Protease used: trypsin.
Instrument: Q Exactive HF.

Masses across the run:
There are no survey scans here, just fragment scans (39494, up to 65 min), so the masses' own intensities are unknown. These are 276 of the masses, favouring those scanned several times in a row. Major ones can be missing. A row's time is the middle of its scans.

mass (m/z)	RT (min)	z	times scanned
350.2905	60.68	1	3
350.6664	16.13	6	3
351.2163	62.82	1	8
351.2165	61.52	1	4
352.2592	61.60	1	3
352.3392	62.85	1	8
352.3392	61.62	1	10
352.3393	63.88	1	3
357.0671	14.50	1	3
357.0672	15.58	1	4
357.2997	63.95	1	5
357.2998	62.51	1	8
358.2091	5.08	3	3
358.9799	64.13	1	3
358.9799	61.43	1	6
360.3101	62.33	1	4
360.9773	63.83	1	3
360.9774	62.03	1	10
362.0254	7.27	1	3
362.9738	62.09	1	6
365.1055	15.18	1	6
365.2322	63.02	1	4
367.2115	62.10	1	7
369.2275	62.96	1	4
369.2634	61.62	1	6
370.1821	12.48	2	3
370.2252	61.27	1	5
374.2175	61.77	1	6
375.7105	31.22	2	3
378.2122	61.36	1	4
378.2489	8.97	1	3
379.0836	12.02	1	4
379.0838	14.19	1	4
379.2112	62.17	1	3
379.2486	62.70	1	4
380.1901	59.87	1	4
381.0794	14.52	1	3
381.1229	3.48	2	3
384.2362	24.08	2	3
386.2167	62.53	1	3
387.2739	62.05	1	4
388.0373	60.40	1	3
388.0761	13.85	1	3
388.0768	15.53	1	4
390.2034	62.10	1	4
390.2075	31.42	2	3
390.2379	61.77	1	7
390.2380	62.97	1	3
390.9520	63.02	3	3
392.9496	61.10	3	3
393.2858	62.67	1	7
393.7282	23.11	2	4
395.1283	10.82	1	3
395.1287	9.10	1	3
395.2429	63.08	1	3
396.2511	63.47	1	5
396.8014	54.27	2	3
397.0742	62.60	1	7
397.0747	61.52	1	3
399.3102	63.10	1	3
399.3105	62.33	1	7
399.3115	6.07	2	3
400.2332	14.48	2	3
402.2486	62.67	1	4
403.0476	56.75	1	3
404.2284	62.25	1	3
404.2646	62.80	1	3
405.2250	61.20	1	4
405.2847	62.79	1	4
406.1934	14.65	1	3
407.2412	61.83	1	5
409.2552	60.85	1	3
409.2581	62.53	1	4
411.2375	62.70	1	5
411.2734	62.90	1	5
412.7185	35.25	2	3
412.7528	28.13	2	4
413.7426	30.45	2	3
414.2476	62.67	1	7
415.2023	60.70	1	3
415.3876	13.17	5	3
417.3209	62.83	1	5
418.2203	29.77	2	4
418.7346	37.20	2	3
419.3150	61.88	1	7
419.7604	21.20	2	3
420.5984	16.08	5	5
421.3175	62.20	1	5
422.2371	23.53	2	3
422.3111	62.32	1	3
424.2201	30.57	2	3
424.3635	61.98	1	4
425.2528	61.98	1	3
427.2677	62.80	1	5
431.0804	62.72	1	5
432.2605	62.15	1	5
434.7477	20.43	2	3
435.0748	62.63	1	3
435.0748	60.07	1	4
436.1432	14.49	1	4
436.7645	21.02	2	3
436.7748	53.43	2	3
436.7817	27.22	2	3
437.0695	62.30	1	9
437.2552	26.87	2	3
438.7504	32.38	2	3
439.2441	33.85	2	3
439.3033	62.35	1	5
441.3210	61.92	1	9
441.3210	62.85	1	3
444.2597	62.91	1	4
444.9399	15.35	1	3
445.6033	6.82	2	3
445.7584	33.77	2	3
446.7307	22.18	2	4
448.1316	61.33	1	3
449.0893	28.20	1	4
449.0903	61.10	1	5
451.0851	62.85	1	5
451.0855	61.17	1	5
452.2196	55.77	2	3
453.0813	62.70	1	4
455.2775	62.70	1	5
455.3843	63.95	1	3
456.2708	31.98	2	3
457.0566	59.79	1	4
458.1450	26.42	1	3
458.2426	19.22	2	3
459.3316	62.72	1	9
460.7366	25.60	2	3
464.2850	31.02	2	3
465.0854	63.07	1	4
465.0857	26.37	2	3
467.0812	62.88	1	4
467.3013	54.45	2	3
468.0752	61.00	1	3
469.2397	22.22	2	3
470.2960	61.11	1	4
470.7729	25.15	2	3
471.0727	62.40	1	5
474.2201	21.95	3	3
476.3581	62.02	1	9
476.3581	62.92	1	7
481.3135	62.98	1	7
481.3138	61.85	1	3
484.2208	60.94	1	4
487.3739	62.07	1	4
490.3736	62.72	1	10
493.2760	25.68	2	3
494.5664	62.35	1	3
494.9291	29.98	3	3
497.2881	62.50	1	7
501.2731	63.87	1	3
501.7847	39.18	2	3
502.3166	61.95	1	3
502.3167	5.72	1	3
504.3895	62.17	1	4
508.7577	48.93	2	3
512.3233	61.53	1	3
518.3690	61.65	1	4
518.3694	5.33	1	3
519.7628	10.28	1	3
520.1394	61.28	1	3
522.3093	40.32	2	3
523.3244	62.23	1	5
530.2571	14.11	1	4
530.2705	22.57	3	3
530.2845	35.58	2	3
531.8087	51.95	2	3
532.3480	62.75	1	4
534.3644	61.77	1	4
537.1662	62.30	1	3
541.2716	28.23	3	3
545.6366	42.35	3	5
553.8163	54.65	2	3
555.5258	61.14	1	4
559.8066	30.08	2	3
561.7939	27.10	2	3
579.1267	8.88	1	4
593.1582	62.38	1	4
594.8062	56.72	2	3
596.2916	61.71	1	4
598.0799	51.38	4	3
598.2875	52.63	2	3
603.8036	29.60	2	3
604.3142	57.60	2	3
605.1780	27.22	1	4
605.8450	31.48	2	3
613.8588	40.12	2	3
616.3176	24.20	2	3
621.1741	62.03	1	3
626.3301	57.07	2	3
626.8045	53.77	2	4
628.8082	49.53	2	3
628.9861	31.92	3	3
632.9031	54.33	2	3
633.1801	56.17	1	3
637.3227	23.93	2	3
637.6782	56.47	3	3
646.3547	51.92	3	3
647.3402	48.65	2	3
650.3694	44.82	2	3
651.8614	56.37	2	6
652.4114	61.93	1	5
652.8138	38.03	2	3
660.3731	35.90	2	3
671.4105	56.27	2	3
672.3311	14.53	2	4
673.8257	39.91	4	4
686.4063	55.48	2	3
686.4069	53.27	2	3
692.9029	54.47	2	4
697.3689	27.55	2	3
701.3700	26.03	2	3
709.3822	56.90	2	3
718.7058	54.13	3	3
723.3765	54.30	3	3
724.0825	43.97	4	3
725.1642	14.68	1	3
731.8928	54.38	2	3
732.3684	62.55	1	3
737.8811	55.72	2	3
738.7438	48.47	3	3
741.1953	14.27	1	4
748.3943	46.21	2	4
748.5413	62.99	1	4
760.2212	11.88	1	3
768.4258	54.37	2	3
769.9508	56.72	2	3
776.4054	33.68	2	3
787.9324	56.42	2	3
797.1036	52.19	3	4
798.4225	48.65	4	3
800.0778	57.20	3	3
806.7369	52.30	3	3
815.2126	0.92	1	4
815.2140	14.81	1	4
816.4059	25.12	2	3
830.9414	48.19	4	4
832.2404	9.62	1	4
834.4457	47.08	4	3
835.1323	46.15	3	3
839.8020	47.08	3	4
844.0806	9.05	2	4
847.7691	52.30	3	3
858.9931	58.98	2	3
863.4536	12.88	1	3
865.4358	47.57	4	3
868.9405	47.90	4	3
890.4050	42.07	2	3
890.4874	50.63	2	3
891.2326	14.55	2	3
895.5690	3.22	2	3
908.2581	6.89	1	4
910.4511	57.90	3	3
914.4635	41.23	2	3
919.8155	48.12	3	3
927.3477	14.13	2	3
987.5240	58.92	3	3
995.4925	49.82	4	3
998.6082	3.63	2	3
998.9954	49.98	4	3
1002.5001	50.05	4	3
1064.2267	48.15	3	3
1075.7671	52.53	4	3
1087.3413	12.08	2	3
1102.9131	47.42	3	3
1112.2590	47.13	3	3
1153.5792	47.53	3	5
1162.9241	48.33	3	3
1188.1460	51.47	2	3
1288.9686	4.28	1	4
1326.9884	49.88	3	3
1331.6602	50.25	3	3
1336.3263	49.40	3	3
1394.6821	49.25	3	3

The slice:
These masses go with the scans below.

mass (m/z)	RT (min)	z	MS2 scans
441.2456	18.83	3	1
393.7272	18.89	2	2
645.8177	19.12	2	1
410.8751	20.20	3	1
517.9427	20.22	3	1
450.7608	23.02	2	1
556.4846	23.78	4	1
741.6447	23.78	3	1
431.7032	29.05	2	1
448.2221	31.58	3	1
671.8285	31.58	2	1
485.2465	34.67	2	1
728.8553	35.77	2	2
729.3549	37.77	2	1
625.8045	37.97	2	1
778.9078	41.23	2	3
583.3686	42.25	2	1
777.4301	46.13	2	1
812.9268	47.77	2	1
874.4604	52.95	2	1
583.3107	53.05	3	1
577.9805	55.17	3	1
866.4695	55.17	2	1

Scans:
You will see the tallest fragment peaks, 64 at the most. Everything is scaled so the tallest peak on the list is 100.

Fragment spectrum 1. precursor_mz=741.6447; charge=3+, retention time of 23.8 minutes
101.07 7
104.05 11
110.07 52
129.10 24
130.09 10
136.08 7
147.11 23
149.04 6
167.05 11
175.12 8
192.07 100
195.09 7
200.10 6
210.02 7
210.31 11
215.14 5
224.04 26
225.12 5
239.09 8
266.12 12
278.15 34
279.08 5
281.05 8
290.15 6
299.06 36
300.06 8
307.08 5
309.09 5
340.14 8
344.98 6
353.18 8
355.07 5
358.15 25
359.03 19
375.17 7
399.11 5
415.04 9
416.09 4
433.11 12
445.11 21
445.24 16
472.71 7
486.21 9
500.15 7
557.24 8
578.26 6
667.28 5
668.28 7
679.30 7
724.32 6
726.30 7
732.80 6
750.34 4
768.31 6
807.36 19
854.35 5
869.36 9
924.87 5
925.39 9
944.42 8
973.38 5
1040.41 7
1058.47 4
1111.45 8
Explained peaks: y1 at 147.11; y2 at 278.15; y6 at 578.26; y7 at 679.30; y8 at 750.34; y9 at 807.36; y10 at 944.42; y10²⁺ at 472.71; y11 at 1058.47; y15²⁺ at 732.80; y16²⁺ at 768.31; y18²⁺ at 869.36; y20³⁺ at 668.28; b3 at 358.15; b4 at 486.21; b5 at 557.24; b20²⁺ at 973.38; y1-H2O at 129.10; y1-NH3 at 130.09; y3-H2O at 375.17; y19-NH3²⁺ at 924.87; b3-H2O at 340.14; int. HGA at 266.12; immonium Q at 101.07; immonium M at 104.05; immonium H at 110.07; immonium Y at 136.08
Proposed peptides:
#1 YGHQAMAGMSMNHGATGGADMK | highly likely, 85%

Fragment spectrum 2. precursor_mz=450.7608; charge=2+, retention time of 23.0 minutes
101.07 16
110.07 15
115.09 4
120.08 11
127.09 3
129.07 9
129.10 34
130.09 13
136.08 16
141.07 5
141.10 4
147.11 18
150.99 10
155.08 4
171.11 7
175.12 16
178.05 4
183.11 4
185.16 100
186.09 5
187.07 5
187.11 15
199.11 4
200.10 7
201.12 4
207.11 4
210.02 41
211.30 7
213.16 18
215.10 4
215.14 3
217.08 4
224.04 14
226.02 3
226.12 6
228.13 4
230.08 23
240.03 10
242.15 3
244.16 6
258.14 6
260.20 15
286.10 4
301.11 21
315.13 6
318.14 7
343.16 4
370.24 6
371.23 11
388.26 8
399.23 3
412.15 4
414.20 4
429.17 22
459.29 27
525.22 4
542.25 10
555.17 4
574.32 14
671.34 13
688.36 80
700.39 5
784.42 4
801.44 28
Explained peaks: y1 at 147.11; y2 at 260.20; y3 at 388.26; y4 at 459.29; y5 at 574.32; y6 at 688.36; y7 at 801.44; b2 at 213.16; y1-H2O at 129.10; y1-NH3 at 130.09; y3-H2O at 370.24; y3-NH3 at 371.23; y6-NH3 at 671.34; y7-NH3 at 784.42; a2 at 185.16; int. DA at 187.07; int. AQ at 200.10; int. LN at 228.13; int. ND at 230.08; int. QL at 242.15; int. NDA at 301.11; int. DAQ at 315.13; int. LND at 343.16; int. LNDA at 414.20; int. NDAQ at 429.17; immonium Q at 101.07
Proposed peptides:
#1 VLNDAQLK | almost certain, 99%

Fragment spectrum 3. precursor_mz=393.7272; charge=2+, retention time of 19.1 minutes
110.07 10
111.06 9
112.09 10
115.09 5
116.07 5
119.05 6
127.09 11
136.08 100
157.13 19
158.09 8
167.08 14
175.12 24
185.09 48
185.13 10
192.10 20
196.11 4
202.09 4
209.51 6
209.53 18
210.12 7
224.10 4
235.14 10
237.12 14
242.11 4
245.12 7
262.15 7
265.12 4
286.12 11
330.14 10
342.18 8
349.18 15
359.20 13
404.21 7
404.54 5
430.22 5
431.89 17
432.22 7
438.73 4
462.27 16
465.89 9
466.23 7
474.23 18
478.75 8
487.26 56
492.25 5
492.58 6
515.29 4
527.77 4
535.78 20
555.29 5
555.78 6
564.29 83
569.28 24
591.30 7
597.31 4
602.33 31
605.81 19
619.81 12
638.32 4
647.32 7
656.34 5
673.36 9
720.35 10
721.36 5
Explained peaks: y1 at 175.12; y2 at 262.15; y3 at 359.20; y4 at 474.23; y5 at 602.33; y6 at 673.36; b2 at 185.13; y1-NH3 at 158.09; y2-NH3 at 245.12; y3-NH3 at 342.18; y6-NH3 at 656.34; a2 at 157.13; immonium R-NH3 at 112.09
Proposed peptides:
#1 LAKDPSR | almost certain, 99%

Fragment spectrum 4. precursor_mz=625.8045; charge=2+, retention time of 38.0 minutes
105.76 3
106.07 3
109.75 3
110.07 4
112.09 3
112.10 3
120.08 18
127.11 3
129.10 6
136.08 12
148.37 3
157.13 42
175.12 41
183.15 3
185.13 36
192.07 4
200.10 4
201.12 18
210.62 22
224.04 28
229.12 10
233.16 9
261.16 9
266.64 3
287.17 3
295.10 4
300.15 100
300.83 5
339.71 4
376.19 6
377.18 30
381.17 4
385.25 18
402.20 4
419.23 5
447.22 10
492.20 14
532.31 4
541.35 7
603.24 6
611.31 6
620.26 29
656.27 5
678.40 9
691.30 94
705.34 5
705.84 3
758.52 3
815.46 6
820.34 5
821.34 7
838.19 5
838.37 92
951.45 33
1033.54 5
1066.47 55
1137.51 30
Explained peaks: y1 at 175.12; y3 at 377.18; y4 at 492.20; y5 at 620.26; y6 at 691.30; y7 at 838.37; y8 at 951.45; y9 at 1066.47; y10 at 1137.51; b2 at 185.13; b3 at 300.15; y5-NH3 at 603.24; y7-NH3 at 821.34; a2 at 157.13; int. AQ at 200.10; int. DL-CO at 201.12; int. DL at 229.12; int. LF-CO at 233.16; int. LF at 261.16; int. ADLF at 447.22; immonium R-NH3 at 112.09; immonium F at 120.08
Proposed peptides:
#1 IADLFAQDSDR | almost certain, 99%

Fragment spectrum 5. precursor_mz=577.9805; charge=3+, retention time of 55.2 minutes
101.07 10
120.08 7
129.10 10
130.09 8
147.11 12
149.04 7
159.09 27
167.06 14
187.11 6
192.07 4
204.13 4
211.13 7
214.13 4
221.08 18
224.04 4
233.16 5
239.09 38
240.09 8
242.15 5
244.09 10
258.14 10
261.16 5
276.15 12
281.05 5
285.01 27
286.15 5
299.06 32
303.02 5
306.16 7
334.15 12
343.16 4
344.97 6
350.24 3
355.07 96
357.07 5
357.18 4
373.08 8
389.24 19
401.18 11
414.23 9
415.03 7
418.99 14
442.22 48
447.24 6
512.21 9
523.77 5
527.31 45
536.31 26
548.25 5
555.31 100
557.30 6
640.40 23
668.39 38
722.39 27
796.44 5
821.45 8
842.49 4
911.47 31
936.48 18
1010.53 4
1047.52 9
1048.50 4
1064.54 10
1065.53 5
Explained peaks: y1 at 147.11; y2 at 276.15; y3 at 389.24; y4 at 536.31; y5 at 722.39; y6 at 821.45; y7 at 936.48; y8 at 1064.54; b2 at 214.13; b4 at 442.22; b5 at 555.31; b6 at 668.39; b7 at 796.44; b8 at 911.47; y1-H2O at 129.10; y1-NH3 at 130.09; y2-H2O at 258.14; y8-NH3 at 1047.52; y8-H2O²⁺ at 523.77; b8-H2O²⁺ at 447.24; a4 at 414.23; a5 at 527.31; a6 at 640.40; int. FL-CO at 233.16; int. LQ at 242.15; int. QD at 244.09; int. FL at 261.16; int. VW at 286.15; int. WF-CO at 306.16; int. WF at 334.15; int. QDV at 343.16; int. LQD at 357.18; int. DVW at 401.18; int. DVWF at 548.25; immonium Q at 101.07; immonium F at 120.08; immonium W at 159.09
Proposed peptides:
#1 RGPMLLQDVWFLEK | almost certain, 99%

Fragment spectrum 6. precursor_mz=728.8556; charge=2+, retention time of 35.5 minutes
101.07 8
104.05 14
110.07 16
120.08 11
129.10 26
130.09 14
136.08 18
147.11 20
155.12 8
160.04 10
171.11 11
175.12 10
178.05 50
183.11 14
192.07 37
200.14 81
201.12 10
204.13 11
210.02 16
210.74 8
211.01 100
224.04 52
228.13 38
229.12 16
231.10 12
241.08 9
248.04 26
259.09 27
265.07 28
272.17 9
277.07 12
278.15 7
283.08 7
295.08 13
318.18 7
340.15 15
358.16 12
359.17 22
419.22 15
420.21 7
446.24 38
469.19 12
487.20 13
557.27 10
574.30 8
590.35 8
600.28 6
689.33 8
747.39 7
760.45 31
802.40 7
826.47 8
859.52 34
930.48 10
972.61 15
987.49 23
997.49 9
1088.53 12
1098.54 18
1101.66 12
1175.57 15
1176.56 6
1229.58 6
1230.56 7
Explained peaks: y1 at 147.11; y2 at 204.13; y3 at 318.18; y4 at 419.22; y7 at 747.39; y9 at 997.49; y10 at 1098.54; y11 at 1229.58; b2 at 228.13; b3 at 359.17; y1-H2O at 129.10; y1-NH3 at 130.09; a2 at 200.14; immonium M at 104.05; immonium Y at 136.08
Proposed peptides:
#1 NLMTSYNTLTNGK | almost certain, 99%

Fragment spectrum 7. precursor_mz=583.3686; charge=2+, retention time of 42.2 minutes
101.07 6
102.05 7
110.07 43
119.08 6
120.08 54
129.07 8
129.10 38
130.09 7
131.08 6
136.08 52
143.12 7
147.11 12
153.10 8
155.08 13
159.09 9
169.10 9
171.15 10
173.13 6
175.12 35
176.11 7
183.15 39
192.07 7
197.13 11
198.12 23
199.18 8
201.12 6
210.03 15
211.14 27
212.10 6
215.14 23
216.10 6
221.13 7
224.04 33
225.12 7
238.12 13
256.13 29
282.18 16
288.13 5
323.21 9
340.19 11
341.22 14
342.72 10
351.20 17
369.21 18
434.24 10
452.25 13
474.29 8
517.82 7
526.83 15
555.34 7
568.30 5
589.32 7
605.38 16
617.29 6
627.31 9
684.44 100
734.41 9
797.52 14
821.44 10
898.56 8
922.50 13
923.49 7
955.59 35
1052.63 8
Explained peaks: y1 at 175.12; y6 at 684.44; y6²⁺ at 342.72; y7 at 797.52; y9 at 955.59; y10²⁺ at 526.83; b2 at 211.14; b4 at 369.21; y10-H2O²⁺ at 517.82; b4-H2O at 351.20; a2 at 183.15; a4 at 341.22; int. PGT-H2O at 238.12; int. PGT at 256.13
Proposed peptides:
#1 LPGTLPITVVR | almost certain, 99%

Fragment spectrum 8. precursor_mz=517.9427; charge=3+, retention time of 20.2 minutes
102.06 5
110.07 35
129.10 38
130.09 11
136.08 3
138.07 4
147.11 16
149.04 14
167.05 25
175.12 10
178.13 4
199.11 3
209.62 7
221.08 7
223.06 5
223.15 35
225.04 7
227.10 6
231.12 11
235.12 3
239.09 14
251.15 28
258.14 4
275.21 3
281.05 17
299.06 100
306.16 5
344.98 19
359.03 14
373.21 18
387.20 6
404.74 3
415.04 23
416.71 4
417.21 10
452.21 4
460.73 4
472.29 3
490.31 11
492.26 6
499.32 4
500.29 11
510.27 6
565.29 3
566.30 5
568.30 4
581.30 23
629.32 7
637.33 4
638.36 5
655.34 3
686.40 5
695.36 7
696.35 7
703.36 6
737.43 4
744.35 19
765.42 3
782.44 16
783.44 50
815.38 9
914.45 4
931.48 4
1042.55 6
Explained peaks: y1 at 147.11; y3 at 373.21; y4 at 510.27; y5 at 638.36; y6 at 737.43; y7²⁺ at 404.74; b3 at 387.20; b4 at 500.29; b5 at 629.32; b6 at 744.35; b7 at 815.38; b8 at 914.45; b9 at 1042.55; b12²⁺ at 703.36; y1-H2O at 129.10; y1-NH3 at 130.09; y2-H2O at 258.14; y4-H2O at 492.26; b5-H2O²⁺ at 306.16; b10-H2O²⁺ at 581.30; a4 at 472.29; immonium E at 102.06; immonium H at 110.07
Proposed peptides:
#1 RETLEDAVKHPEK | almost certain, 99%

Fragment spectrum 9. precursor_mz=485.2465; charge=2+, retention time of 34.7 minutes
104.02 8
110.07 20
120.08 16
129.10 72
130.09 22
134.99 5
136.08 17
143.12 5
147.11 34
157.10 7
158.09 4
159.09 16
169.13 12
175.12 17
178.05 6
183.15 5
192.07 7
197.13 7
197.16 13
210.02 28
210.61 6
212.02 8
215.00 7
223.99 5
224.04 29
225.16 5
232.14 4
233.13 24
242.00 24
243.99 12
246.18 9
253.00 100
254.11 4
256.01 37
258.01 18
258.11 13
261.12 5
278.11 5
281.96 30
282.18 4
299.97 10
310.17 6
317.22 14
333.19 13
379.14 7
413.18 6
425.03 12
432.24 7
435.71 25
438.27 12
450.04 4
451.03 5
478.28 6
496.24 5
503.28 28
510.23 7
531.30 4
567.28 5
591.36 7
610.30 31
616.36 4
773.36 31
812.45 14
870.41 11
Explained peaks: y1 at 147.11; y2 at 333.19; y5 at 610.30; y6 at 773.36; y7 at 870.41; y7²⁺ at 435.71; b2 at 197.13; y1-H2O at 129.10; y1-NH3 at 130.09; a2 at 169.13; int. YGG at 278.11; immonium Y at 136.08; immonium W at 159.09
Proposed peptides:
#1 VPYGGYWK | highly likely, 85%

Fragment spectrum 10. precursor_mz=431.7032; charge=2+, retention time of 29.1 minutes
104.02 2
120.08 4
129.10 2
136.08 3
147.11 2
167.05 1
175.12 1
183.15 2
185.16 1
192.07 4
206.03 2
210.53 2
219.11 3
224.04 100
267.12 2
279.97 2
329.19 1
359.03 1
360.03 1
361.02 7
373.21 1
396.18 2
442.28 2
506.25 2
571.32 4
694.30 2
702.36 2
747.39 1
Explained peaks: y1 at 147.11; y4 at 506.25; y6 at 694.30; y7²⁺ at 396.18; y1-H2O at 129.10
Proposed peptides:
#1 APGMPMMK | highly likely, 85%

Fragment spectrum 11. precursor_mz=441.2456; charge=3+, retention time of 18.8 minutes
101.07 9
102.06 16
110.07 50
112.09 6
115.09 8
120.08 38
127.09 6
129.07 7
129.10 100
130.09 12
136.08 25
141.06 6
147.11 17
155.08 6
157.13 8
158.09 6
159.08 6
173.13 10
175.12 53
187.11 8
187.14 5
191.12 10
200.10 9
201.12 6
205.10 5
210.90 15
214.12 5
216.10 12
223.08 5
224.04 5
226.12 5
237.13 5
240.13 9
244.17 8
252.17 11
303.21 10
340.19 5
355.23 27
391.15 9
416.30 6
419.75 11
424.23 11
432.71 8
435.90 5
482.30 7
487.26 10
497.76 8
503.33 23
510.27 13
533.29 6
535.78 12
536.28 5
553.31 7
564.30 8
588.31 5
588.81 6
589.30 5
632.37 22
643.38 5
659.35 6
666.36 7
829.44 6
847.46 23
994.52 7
Explained peaks: y1 at 175.12; y2 at 303.21; y3 at 416.30; y4 at 503.33; y4²⁺ at 252.17; y5 at 632.37; y8 at 847.46; y8²⁺ at 424.23; y9 at 994.52; y9²⁺ at 497.76; y10²⁺ at 533.29; b6 at 589.30; b10²⁺ at 510.27; y1-NH3 at 158.09; y11-H2O²⁺ at 588.31; b2-NH3 at 240.13; b2-H2O²⁺ at 120.08; int. GGT at 216.10; immonium Q at 101.07; immonium E at 102.06; immonium R-NH3 at 112.09; y11-H2O²⁺+i at 588.81
Proposed peptides:
#1 KQAFGGTESLKR | almost certain, 99%

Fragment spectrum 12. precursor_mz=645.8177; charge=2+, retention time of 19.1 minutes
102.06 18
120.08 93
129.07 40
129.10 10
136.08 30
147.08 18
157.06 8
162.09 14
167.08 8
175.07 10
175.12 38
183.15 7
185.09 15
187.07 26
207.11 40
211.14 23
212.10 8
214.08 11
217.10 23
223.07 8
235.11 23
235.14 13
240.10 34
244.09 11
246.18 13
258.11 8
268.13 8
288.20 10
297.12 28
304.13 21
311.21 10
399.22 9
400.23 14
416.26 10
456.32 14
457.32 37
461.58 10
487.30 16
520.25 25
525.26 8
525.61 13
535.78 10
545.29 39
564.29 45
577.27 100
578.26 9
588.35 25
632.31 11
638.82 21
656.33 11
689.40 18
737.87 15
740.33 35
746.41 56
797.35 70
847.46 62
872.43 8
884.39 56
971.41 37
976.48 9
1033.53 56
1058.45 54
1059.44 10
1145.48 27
Explained peaks: y1 at 175.12; y2 at 288.20; y3 at 416.26; y4 at 487.30; y5 at 588.35; y6 at 689.40; y7 at 746.41; y8 at 847.46; y10 at 1033.53; b2 at 258.11; b2-H2O at 240.10; b3-H2O at 297.12; a1 at 102.06
Proposed peptides:
#1 EQGETGTTAQIR | almost certain, 99%

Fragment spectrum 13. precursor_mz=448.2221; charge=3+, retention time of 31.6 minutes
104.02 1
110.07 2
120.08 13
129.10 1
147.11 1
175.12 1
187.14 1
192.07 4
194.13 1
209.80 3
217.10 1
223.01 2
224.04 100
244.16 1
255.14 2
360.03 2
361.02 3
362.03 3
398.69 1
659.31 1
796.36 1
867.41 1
Explained peaks: y1 at 147.11; y2 at 244.16; y5 at 659.31; y6²⁺ at 398.69; y7 at 867.41; y1-H2O at 129.10; immonium H at 110.07; immonium F at 120.08
Proposed peptides:
#1 FNTLAHWDNPK | highly likely, 90%

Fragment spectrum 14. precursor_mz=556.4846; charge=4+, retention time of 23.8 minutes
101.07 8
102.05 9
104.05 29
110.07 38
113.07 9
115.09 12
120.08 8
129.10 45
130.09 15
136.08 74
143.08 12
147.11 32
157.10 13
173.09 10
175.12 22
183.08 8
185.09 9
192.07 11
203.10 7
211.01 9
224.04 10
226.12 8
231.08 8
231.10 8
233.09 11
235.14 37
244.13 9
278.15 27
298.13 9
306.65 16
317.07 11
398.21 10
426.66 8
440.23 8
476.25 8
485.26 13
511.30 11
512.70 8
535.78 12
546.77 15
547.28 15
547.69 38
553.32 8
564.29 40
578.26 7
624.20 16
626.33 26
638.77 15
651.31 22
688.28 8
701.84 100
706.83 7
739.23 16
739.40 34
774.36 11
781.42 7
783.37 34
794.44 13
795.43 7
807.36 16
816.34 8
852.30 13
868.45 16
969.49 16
The same neutral mass as scan 1, in a different charge state and at about the same time. The peaks in common include scan 1's y1, y2, y6 and y9.
Explained peaks: y1 at 147.11; y2 at 278.15; y6 at 578.26; y9 at 807.36; y13²⁺ at 638.77; b6 at 688.28; b8 at 816.34; y1-H2O at 129.10; y1-NH3 at 130.09; immonium Q at 101.07; immonium M at 104.05; immonium H at 110.07; immonium Y at 136.08
Proposed peptides:
#1 YGHQAMAGMSMNHGATGGADMK | highly likely, 85%

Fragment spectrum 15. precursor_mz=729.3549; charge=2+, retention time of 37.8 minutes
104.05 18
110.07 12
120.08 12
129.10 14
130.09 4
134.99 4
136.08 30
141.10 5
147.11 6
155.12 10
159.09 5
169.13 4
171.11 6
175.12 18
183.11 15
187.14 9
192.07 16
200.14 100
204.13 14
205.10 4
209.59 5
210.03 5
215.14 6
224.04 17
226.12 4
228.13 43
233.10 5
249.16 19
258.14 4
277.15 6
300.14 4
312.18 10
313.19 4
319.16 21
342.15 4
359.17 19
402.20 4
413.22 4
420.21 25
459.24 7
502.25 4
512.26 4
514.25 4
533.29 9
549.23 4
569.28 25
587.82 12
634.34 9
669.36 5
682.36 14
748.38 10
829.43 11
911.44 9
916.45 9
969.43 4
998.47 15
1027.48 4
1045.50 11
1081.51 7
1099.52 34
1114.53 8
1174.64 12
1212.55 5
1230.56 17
Relative to scan 6, this peptide measures about 1.00 Da heavier. Shared peaks include that scan's b2, b3, y1 and y2. Moved by the same mass: that scan's y7 to 748.38, y9 to 998.47, y10 to 1099.52, y11 to 1230.56.
Explained peaks: y1 at 147.11; y2 at 204.13; y3 at 319.16; y4 at 420.21; y5 at 533.29; y6 at 634.34; y7 at 748.38; y8 at 911.44; y9 at 998.47; y10 at 1099.52; y11 at 1230.56; b2 at 228.13; b3 at 359.17; y1-H2O at 129.10; y1-NH3 at 130.09; y4-H2O at 402.20; y10-H2O at 1081.51; y11-H2O at 1212.55; b3-NH3 at 342.15; a2 at 200.14; int. TL-CO at 187.14; int. MT-CO at 205.10; int. TL at 215.14; int. MT at 233.10; immonium M at 104.05; immonium Y at 136.08
Proposed peptides:
#1 NLMTSYNTLTN[Deamidated]GK | highly likely, 90%

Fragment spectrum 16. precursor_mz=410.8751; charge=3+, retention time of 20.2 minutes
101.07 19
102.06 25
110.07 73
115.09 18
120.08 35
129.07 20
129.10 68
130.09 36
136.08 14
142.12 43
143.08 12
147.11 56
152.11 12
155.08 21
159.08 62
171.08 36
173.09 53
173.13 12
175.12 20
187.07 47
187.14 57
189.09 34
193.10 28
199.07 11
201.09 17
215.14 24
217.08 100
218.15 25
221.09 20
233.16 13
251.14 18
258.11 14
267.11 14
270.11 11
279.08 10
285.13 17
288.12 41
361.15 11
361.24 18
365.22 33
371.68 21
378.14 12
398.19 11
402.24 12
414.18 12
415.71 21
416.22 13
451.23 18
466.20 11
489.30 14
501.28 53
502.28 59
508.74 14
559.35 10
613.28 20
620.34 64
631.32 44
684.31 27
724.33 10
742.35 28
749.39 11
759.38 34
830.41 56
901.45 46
Explained peaks: y1 at 147.11; y2 at 218.15; y3 at 365.22; y4 at 502.28; y5 at 631.32; y6 at 759.38; y7 at 830.41; y7²⁺ at 415.71; y8 at 901.45; y8²⁺ at 451.23; y9²⁺ at 508.74; b2 at 215.14; y1-H2O at 129.10; y1-NH3 at 130.09; y6-NH3 at 742.35; y6-NH3²⁺ at 371.68; a2 at 187.14; int. DAA at 258.11; int. TDA-H2O at 270.11; int. TDA at 288.12; int. EHF at 414.18; int. AQEH at 466.20; immonium Q at 101.07; immonium E at 102.06; immonium H at 110.07; immonium F at 120.08
Proposed peptides:
#1 ITDAAQEHFAK | almost certain, 99%

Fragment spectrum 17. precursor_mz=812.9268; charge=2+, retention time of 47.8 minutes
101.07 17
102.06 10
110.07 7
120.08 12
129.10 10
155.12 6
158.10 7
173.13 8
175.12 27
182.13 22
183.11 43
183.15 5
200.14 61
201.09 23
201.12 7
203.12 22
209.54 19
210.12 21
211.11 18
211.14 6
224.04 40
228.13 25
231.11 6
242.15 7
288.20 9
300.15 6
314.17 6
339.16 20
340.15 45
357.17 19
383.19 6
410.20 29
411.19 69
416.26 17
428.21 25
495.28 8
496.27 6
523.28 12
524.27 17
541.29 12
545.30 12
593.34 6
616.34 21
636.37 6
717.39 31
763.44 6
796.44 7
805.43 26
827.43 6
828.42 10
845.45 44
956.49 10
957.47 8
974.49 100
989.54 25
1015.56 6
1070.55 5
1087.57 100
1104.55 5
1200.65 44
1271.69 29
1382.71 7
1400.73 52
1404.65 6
Explained peaks: y1 at 175.12; y2 at 288.20; y3 at 416.26; y4 at 545.30; y5 at 616.34; y6 at 717.39; y7 at 845.45; y8 at 974.49; y9 at 1087.57; y10 at 1200.65; y11 at 1271.69; y12 at 1400.73; y7-H2O at 827.43; y7-NH3 at 828.42; y8-H2O at 956.49; y8-NH3 at 957.47; y9-NH3 at 1070.55; int. EA at 201.09; int. QL at 242.15; int. IEA at 314.17; immonium Q at 101.07; immonium E at 102.06
Proposed peptides:
#1 [Gln->pyro-Glu]-QIEALLEQTAEQLR | almost certain, 99%

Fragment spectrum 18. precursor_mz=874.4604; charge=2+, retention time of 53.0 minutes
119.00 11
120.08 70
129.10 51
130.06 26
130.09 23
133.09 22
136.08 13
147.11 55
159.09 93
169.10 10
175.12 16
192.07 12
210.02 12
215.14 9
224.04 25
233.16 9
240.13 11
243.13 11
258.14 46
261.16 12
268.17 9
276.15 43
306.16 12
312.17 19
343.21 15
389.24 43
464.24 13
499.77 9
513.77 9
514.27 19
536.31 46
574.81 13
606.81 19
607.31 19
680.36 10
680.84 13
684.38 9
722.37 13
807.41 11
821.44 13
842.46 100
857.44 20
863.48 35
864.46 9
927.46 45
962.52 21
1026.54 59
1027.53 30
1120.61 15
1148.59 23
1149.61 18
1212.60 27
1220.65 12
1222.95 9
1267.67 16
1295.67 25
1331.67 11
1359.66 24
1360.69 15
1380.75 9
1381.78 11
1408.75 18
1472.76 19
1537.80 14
Relative to scan 5, this peptide measures about 15.99 Da heavier. Shared peaks include that scan's y1, y2, y3, y4, y5 and y6. Moved by the same mass: that scan's b6 to 684.38, b8 to 927.46.
Explained peaks: y1 at 147.11; y2 at 276.15; y3 at 389.24; y4 at 536.31; y5 at 722.37; y6 at 821.44; b6 at 684.38; b8 at 927.46; b8²⁺ at 464.24; b9 at 1026.54; b9²⁺ at 513.77; b10 at 1212.60; b10²⁺ at 606.81; b11 at 1359.66; b11²⁺ at 680.36; b12 at 1472.76; y1-H2O at 129.10; y1-NH3 at 130.09; y2-H2O at 258.14; b11-CH4SO at 1295.67; p-CH4SO²⁺ at 842.46; int. LE-CO at 215.14; int. FL-CO at 233.16; int. LE at 243.13; int. FL at 261.16; immonium F at 120.08; immonium W at 159.09; b10²⁺+i at 607.31
Proposed peptides:
#1 RGPM[Oxidation]LLQDVWFLEK | almost certain, 99%

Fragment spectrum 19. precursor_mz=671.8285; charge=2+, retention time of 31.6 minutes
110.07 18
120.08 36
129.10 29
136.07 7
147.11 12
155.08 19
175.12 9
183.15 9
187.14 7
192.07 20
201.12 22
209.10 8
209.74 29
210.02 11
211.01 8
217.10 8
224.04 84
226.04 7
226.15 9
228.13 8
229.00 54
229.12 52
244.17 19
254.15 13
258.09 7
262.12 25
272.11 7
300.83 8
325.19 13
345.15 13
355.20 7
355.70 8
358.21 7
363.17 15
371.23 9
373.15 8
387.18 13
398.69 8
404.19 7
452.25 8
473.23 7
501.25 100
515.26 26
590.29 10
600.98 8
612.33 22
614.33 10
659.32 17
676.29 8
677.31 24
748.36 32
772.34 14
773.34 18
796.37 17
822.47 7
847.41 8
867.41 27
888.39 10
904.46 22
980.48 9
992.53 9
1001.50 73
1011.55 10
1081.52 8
Same neutral mass as scan 13, at another charge and at about the same time. The peaks in common include that scan's y1, y2, y5, y6²⁺ and y7.
Explained peaks: y1 at 147.11; y2 at 244.17; y3 at 358.21; y4 at 473.23; y5 at 659.32; y6 at 796.37; y6²⁺ at 398.69; y7 at 867.41; y8 at 980.48; y9 at 1081.52; b2 at 262.12; b3 at 363.17; y1-H2O at 129.10; y2-H2O at 226.15; b3-H2O at 345.15; immonium H at 110.07; immonium F at 120.08
Proposed peptides:
#1 FNTLAHWDNPK | almost certain, 99%
Likely co-fragmented peptide: VEIPGVASSGSPSR (2+, m/z 671.85): y1 at 175.12; b2 at 229.12; y6 at 590.29; y7 at 677.31; y8 at 748.36; y11 at 1001.50

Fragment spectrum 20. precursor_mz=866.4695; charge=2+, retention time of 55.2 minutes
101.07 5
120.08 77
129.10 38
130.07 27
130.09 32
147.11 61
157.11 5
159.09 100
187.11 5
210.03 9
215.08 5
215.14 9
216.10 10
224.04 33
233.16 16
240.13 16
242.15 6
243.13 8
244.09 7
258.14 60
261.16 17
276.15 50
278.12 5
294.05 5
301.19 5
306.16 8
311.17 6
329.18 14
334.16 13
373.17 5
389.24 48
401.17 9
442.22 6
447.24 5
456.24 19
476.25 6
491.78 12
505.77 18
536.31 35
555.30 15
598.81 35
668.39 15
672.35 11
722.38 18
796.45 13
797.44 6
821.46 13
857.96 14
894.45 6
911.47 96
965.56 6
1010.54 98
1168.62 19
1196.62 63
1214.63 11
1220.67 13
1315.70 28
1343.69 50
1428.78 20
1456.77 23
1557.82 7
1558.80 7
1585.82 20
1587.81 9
Same neutral mass as scan 5, in a different charge state and at about the same time. The peaks in common include that scan's b7, b8, y1, y2, y3, y4, y5 and y6.
Explained peaks: y1 at 147.11; y2 at 276.15; y3 at 389.24; y4 at 536.31; y5 at 722.38; y6 at 821.46; b4 at 442.22; b5 at 555.30; b6 at 668.39; b7 at 796.45; b8 at 911.47; b8²⁺ at 456.24; b9 at 1010.54; b9²⁺ at 505.77; b10 at 1196.62; b10²⁺ at 598.81; b11 at 1343.69; b11²⁺ at 672.35; b12 at 1456.77; b13 at 1585.82; y1-H2O at 129.10; y1-NH3 at 130.09; y2-H2O at 258.14; y13-H2O at 1557.82; y13-NH3 at 1558.80; b8-NH3 at 894.45; a10 at 1168.62; a11 at 1315.70; a12 at 1428.78; p-NH3²⁺ at 857.96; int. LE-CO at 215.14; int. QD-CO at 216.10; int. FL-CO at 233.16; int. LQ at 242.15; int. LE at 243.13; int. QD at 244.09; int. FL at 261.16; int. WF-CO at 306.16; int. WF at 334.16; immonium Q at 101.07; immonium F at 120.08; immonium W at 159.09
Proposed peptides:
#1 RGPMLLQDVWFLEK | almost certain, 99%

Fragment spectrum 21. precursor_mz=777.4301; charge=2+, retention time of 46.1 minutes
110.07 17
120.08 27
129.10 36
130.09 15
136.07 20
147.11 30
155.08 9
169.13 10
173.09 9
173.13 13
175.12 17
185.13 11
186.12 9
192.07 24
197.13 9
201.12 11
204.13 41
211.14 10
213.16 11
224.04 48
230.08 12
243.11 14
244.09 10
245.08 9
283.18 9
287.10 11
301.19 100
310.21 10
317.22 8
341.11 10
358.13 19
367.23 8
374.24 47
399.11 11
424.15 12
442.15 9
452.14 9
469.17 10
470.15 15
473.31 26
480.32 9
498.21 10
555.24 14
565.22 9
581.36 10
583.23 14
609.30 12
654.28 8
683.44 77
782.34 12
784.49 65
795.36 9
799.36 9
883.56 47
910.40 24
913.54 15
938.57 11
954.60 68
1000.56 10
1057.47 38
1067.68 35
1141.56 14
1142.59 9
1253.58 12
Explained peaks: y1 at 147.11; y2 at 204.13; y3 at 317.22; y4 at 374.24; y5 at 473.31; y7 at 683.44; y8 at 784.49; y9 at 883.56; y10 at 954.60; y11 at 1067.68; b3 at 243.11; y1-H2O at 129.10; y1-NH3 at 130.09; y2-H2O at 186.12; b4-NH3 at 341.11; b5-H2O at 469.17; b5-NH3 at 470.15; b6-NH3 at 583.23; int. VT-CO at 173.13; int. LA at 185.13; int. VT at 201.12; int. PL at 211.14; int. LV at 213.16; int. ND at 230.08; int. DE at 245.08; int. GND at 287.10; int. PLV at 310.21; int. PLVG at 367.23; int. PLVGL at 480.32
Proposed peptides:
#1 AGNDELAVTPLVGLGK | almost certain, 99%

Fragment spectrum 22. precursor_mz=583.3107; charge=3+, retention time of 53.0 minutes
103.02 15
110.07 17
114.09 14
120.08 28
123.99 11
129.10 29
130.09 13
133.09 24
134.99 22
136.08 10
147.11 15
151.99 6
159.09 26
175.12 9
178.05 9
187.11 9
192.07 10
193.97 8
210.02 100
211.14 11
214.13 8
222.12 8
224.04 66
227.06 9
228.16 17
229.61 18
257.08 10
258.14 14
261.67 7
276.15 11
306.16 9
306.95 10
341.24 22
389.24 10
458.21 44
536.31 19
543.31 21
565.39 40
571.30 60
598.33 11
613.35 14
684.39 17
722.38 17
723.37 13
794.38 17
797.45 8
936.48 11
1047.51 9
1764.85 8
Same neutral mass as scan 18, at another charge and at about the same time. The peaks in common include that scan's b6, y1, y2, y3, y4 and y5.
Explained peaks: y1 at 147.11; y2 at 276.15; y3 at 389.24; y4 at 536.31; y5 at 722.38; y7 at 936.48; b2 at 214.13; b4 at 458.21; b4²⁺ at 229.61; b5 at 571.30; b6 at 684.39; y1-H2O at 129.10; y1-NH3 at 130.09; y2-H2O at 258.14; y8-NH3 at 1047.51; a5 at 543.31; immonium F at 120.08; immonium W at 159.09
Proposed peptides:
#1 RGPM[Oxidation]LLQDVWFLEK | almost certain, 99%

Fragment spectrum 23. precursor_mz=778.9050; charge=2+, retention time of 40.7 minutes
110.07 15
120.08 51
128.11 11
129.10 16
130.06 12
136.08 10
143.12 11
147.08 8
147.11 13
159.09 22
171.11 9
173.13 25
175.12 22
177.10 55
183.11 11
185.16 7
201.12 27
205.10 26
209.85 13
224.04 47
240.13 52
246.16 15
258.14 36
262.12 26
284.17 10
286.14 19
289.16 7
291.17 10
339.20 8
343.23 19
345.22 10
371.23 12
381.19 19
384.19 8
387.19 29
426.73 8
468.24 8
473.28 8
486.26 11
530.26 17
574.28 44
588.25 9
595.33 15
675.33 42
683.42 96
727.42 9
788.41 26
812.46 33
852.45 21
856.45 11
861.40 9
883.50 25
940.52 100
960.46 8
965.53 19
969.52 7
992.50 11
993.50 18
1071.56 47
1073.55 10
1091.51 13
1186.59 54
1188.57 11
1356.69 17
Explained peaks: y1 at 175.12; y2 at 246.16; y3 at 345.22; y4 at 473.28; y6 at 683.42; y7 at 812.46; y8 at 883.50; y9 at 940.52; y10 at 1071.56; y11 at 1186.59; y13 at 1356.69; b2 at 201.12; b3 at 258.14; b4 at 371.23; b5 at 486.26; b2-H2O at 183.11; b3-H2O at 240.13; b5-H2O at 468.24; a2 at 173.13; a4 at 343.23; int. GL-CO at 143.12; int. GL at 171.11; int. GLD at 286.14; int. PLQ at 339.20; int. TGLD at 387.19
Proposed peptides:
#1 VTGLDMGAEPLQVAR | almost certain, 99%

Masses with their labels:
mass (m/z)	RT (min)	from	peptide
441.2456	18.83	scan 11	KQAFGGTESLKR
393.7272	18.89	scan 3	LAKDPSR
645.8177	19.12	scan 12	EQGETGTTAQIR
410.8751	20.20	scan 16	ITDAAQEHFAK
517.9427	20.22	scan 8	RETLEDAVKHPEK
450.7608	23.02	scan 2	VLNDAQLK
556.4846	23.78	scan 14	YGHQAMAGMSMNHGATGGADMK
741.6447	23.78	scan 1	YGHQAMAGMSMNHGATGGADMK
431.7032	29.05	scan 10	APGMPMMK
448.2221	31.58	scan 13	FNTLAHWDNPK
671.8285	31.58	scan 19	FNTLAHWDNPK
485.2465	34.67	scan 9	VPYGGYWK
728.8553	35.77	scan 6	NLMTSYNTLTNGK
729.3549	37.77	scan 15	NLMTSYNTLTN[Deamidated]GK
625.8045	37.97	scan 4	IADLFAQDSDR
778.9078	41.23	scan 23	VTGLDMGAEPLQVAR
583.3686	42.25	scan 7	LPGTLPITVVR
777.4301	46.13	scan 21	AGNDELAVTPLVGLGK
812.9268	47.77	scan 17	[Gln->pyro-Glu]-QIEALLEQTAEQLR
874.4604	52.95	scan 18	RGPM[Oxidation]LLQDVWFLEK
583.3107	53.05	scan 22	RGPM[Oxidation]LLQDVWFLEK
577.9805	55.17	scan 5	RGPMLLQDVWFLEK
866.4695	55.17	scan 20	RGPMLLQDVWFLEK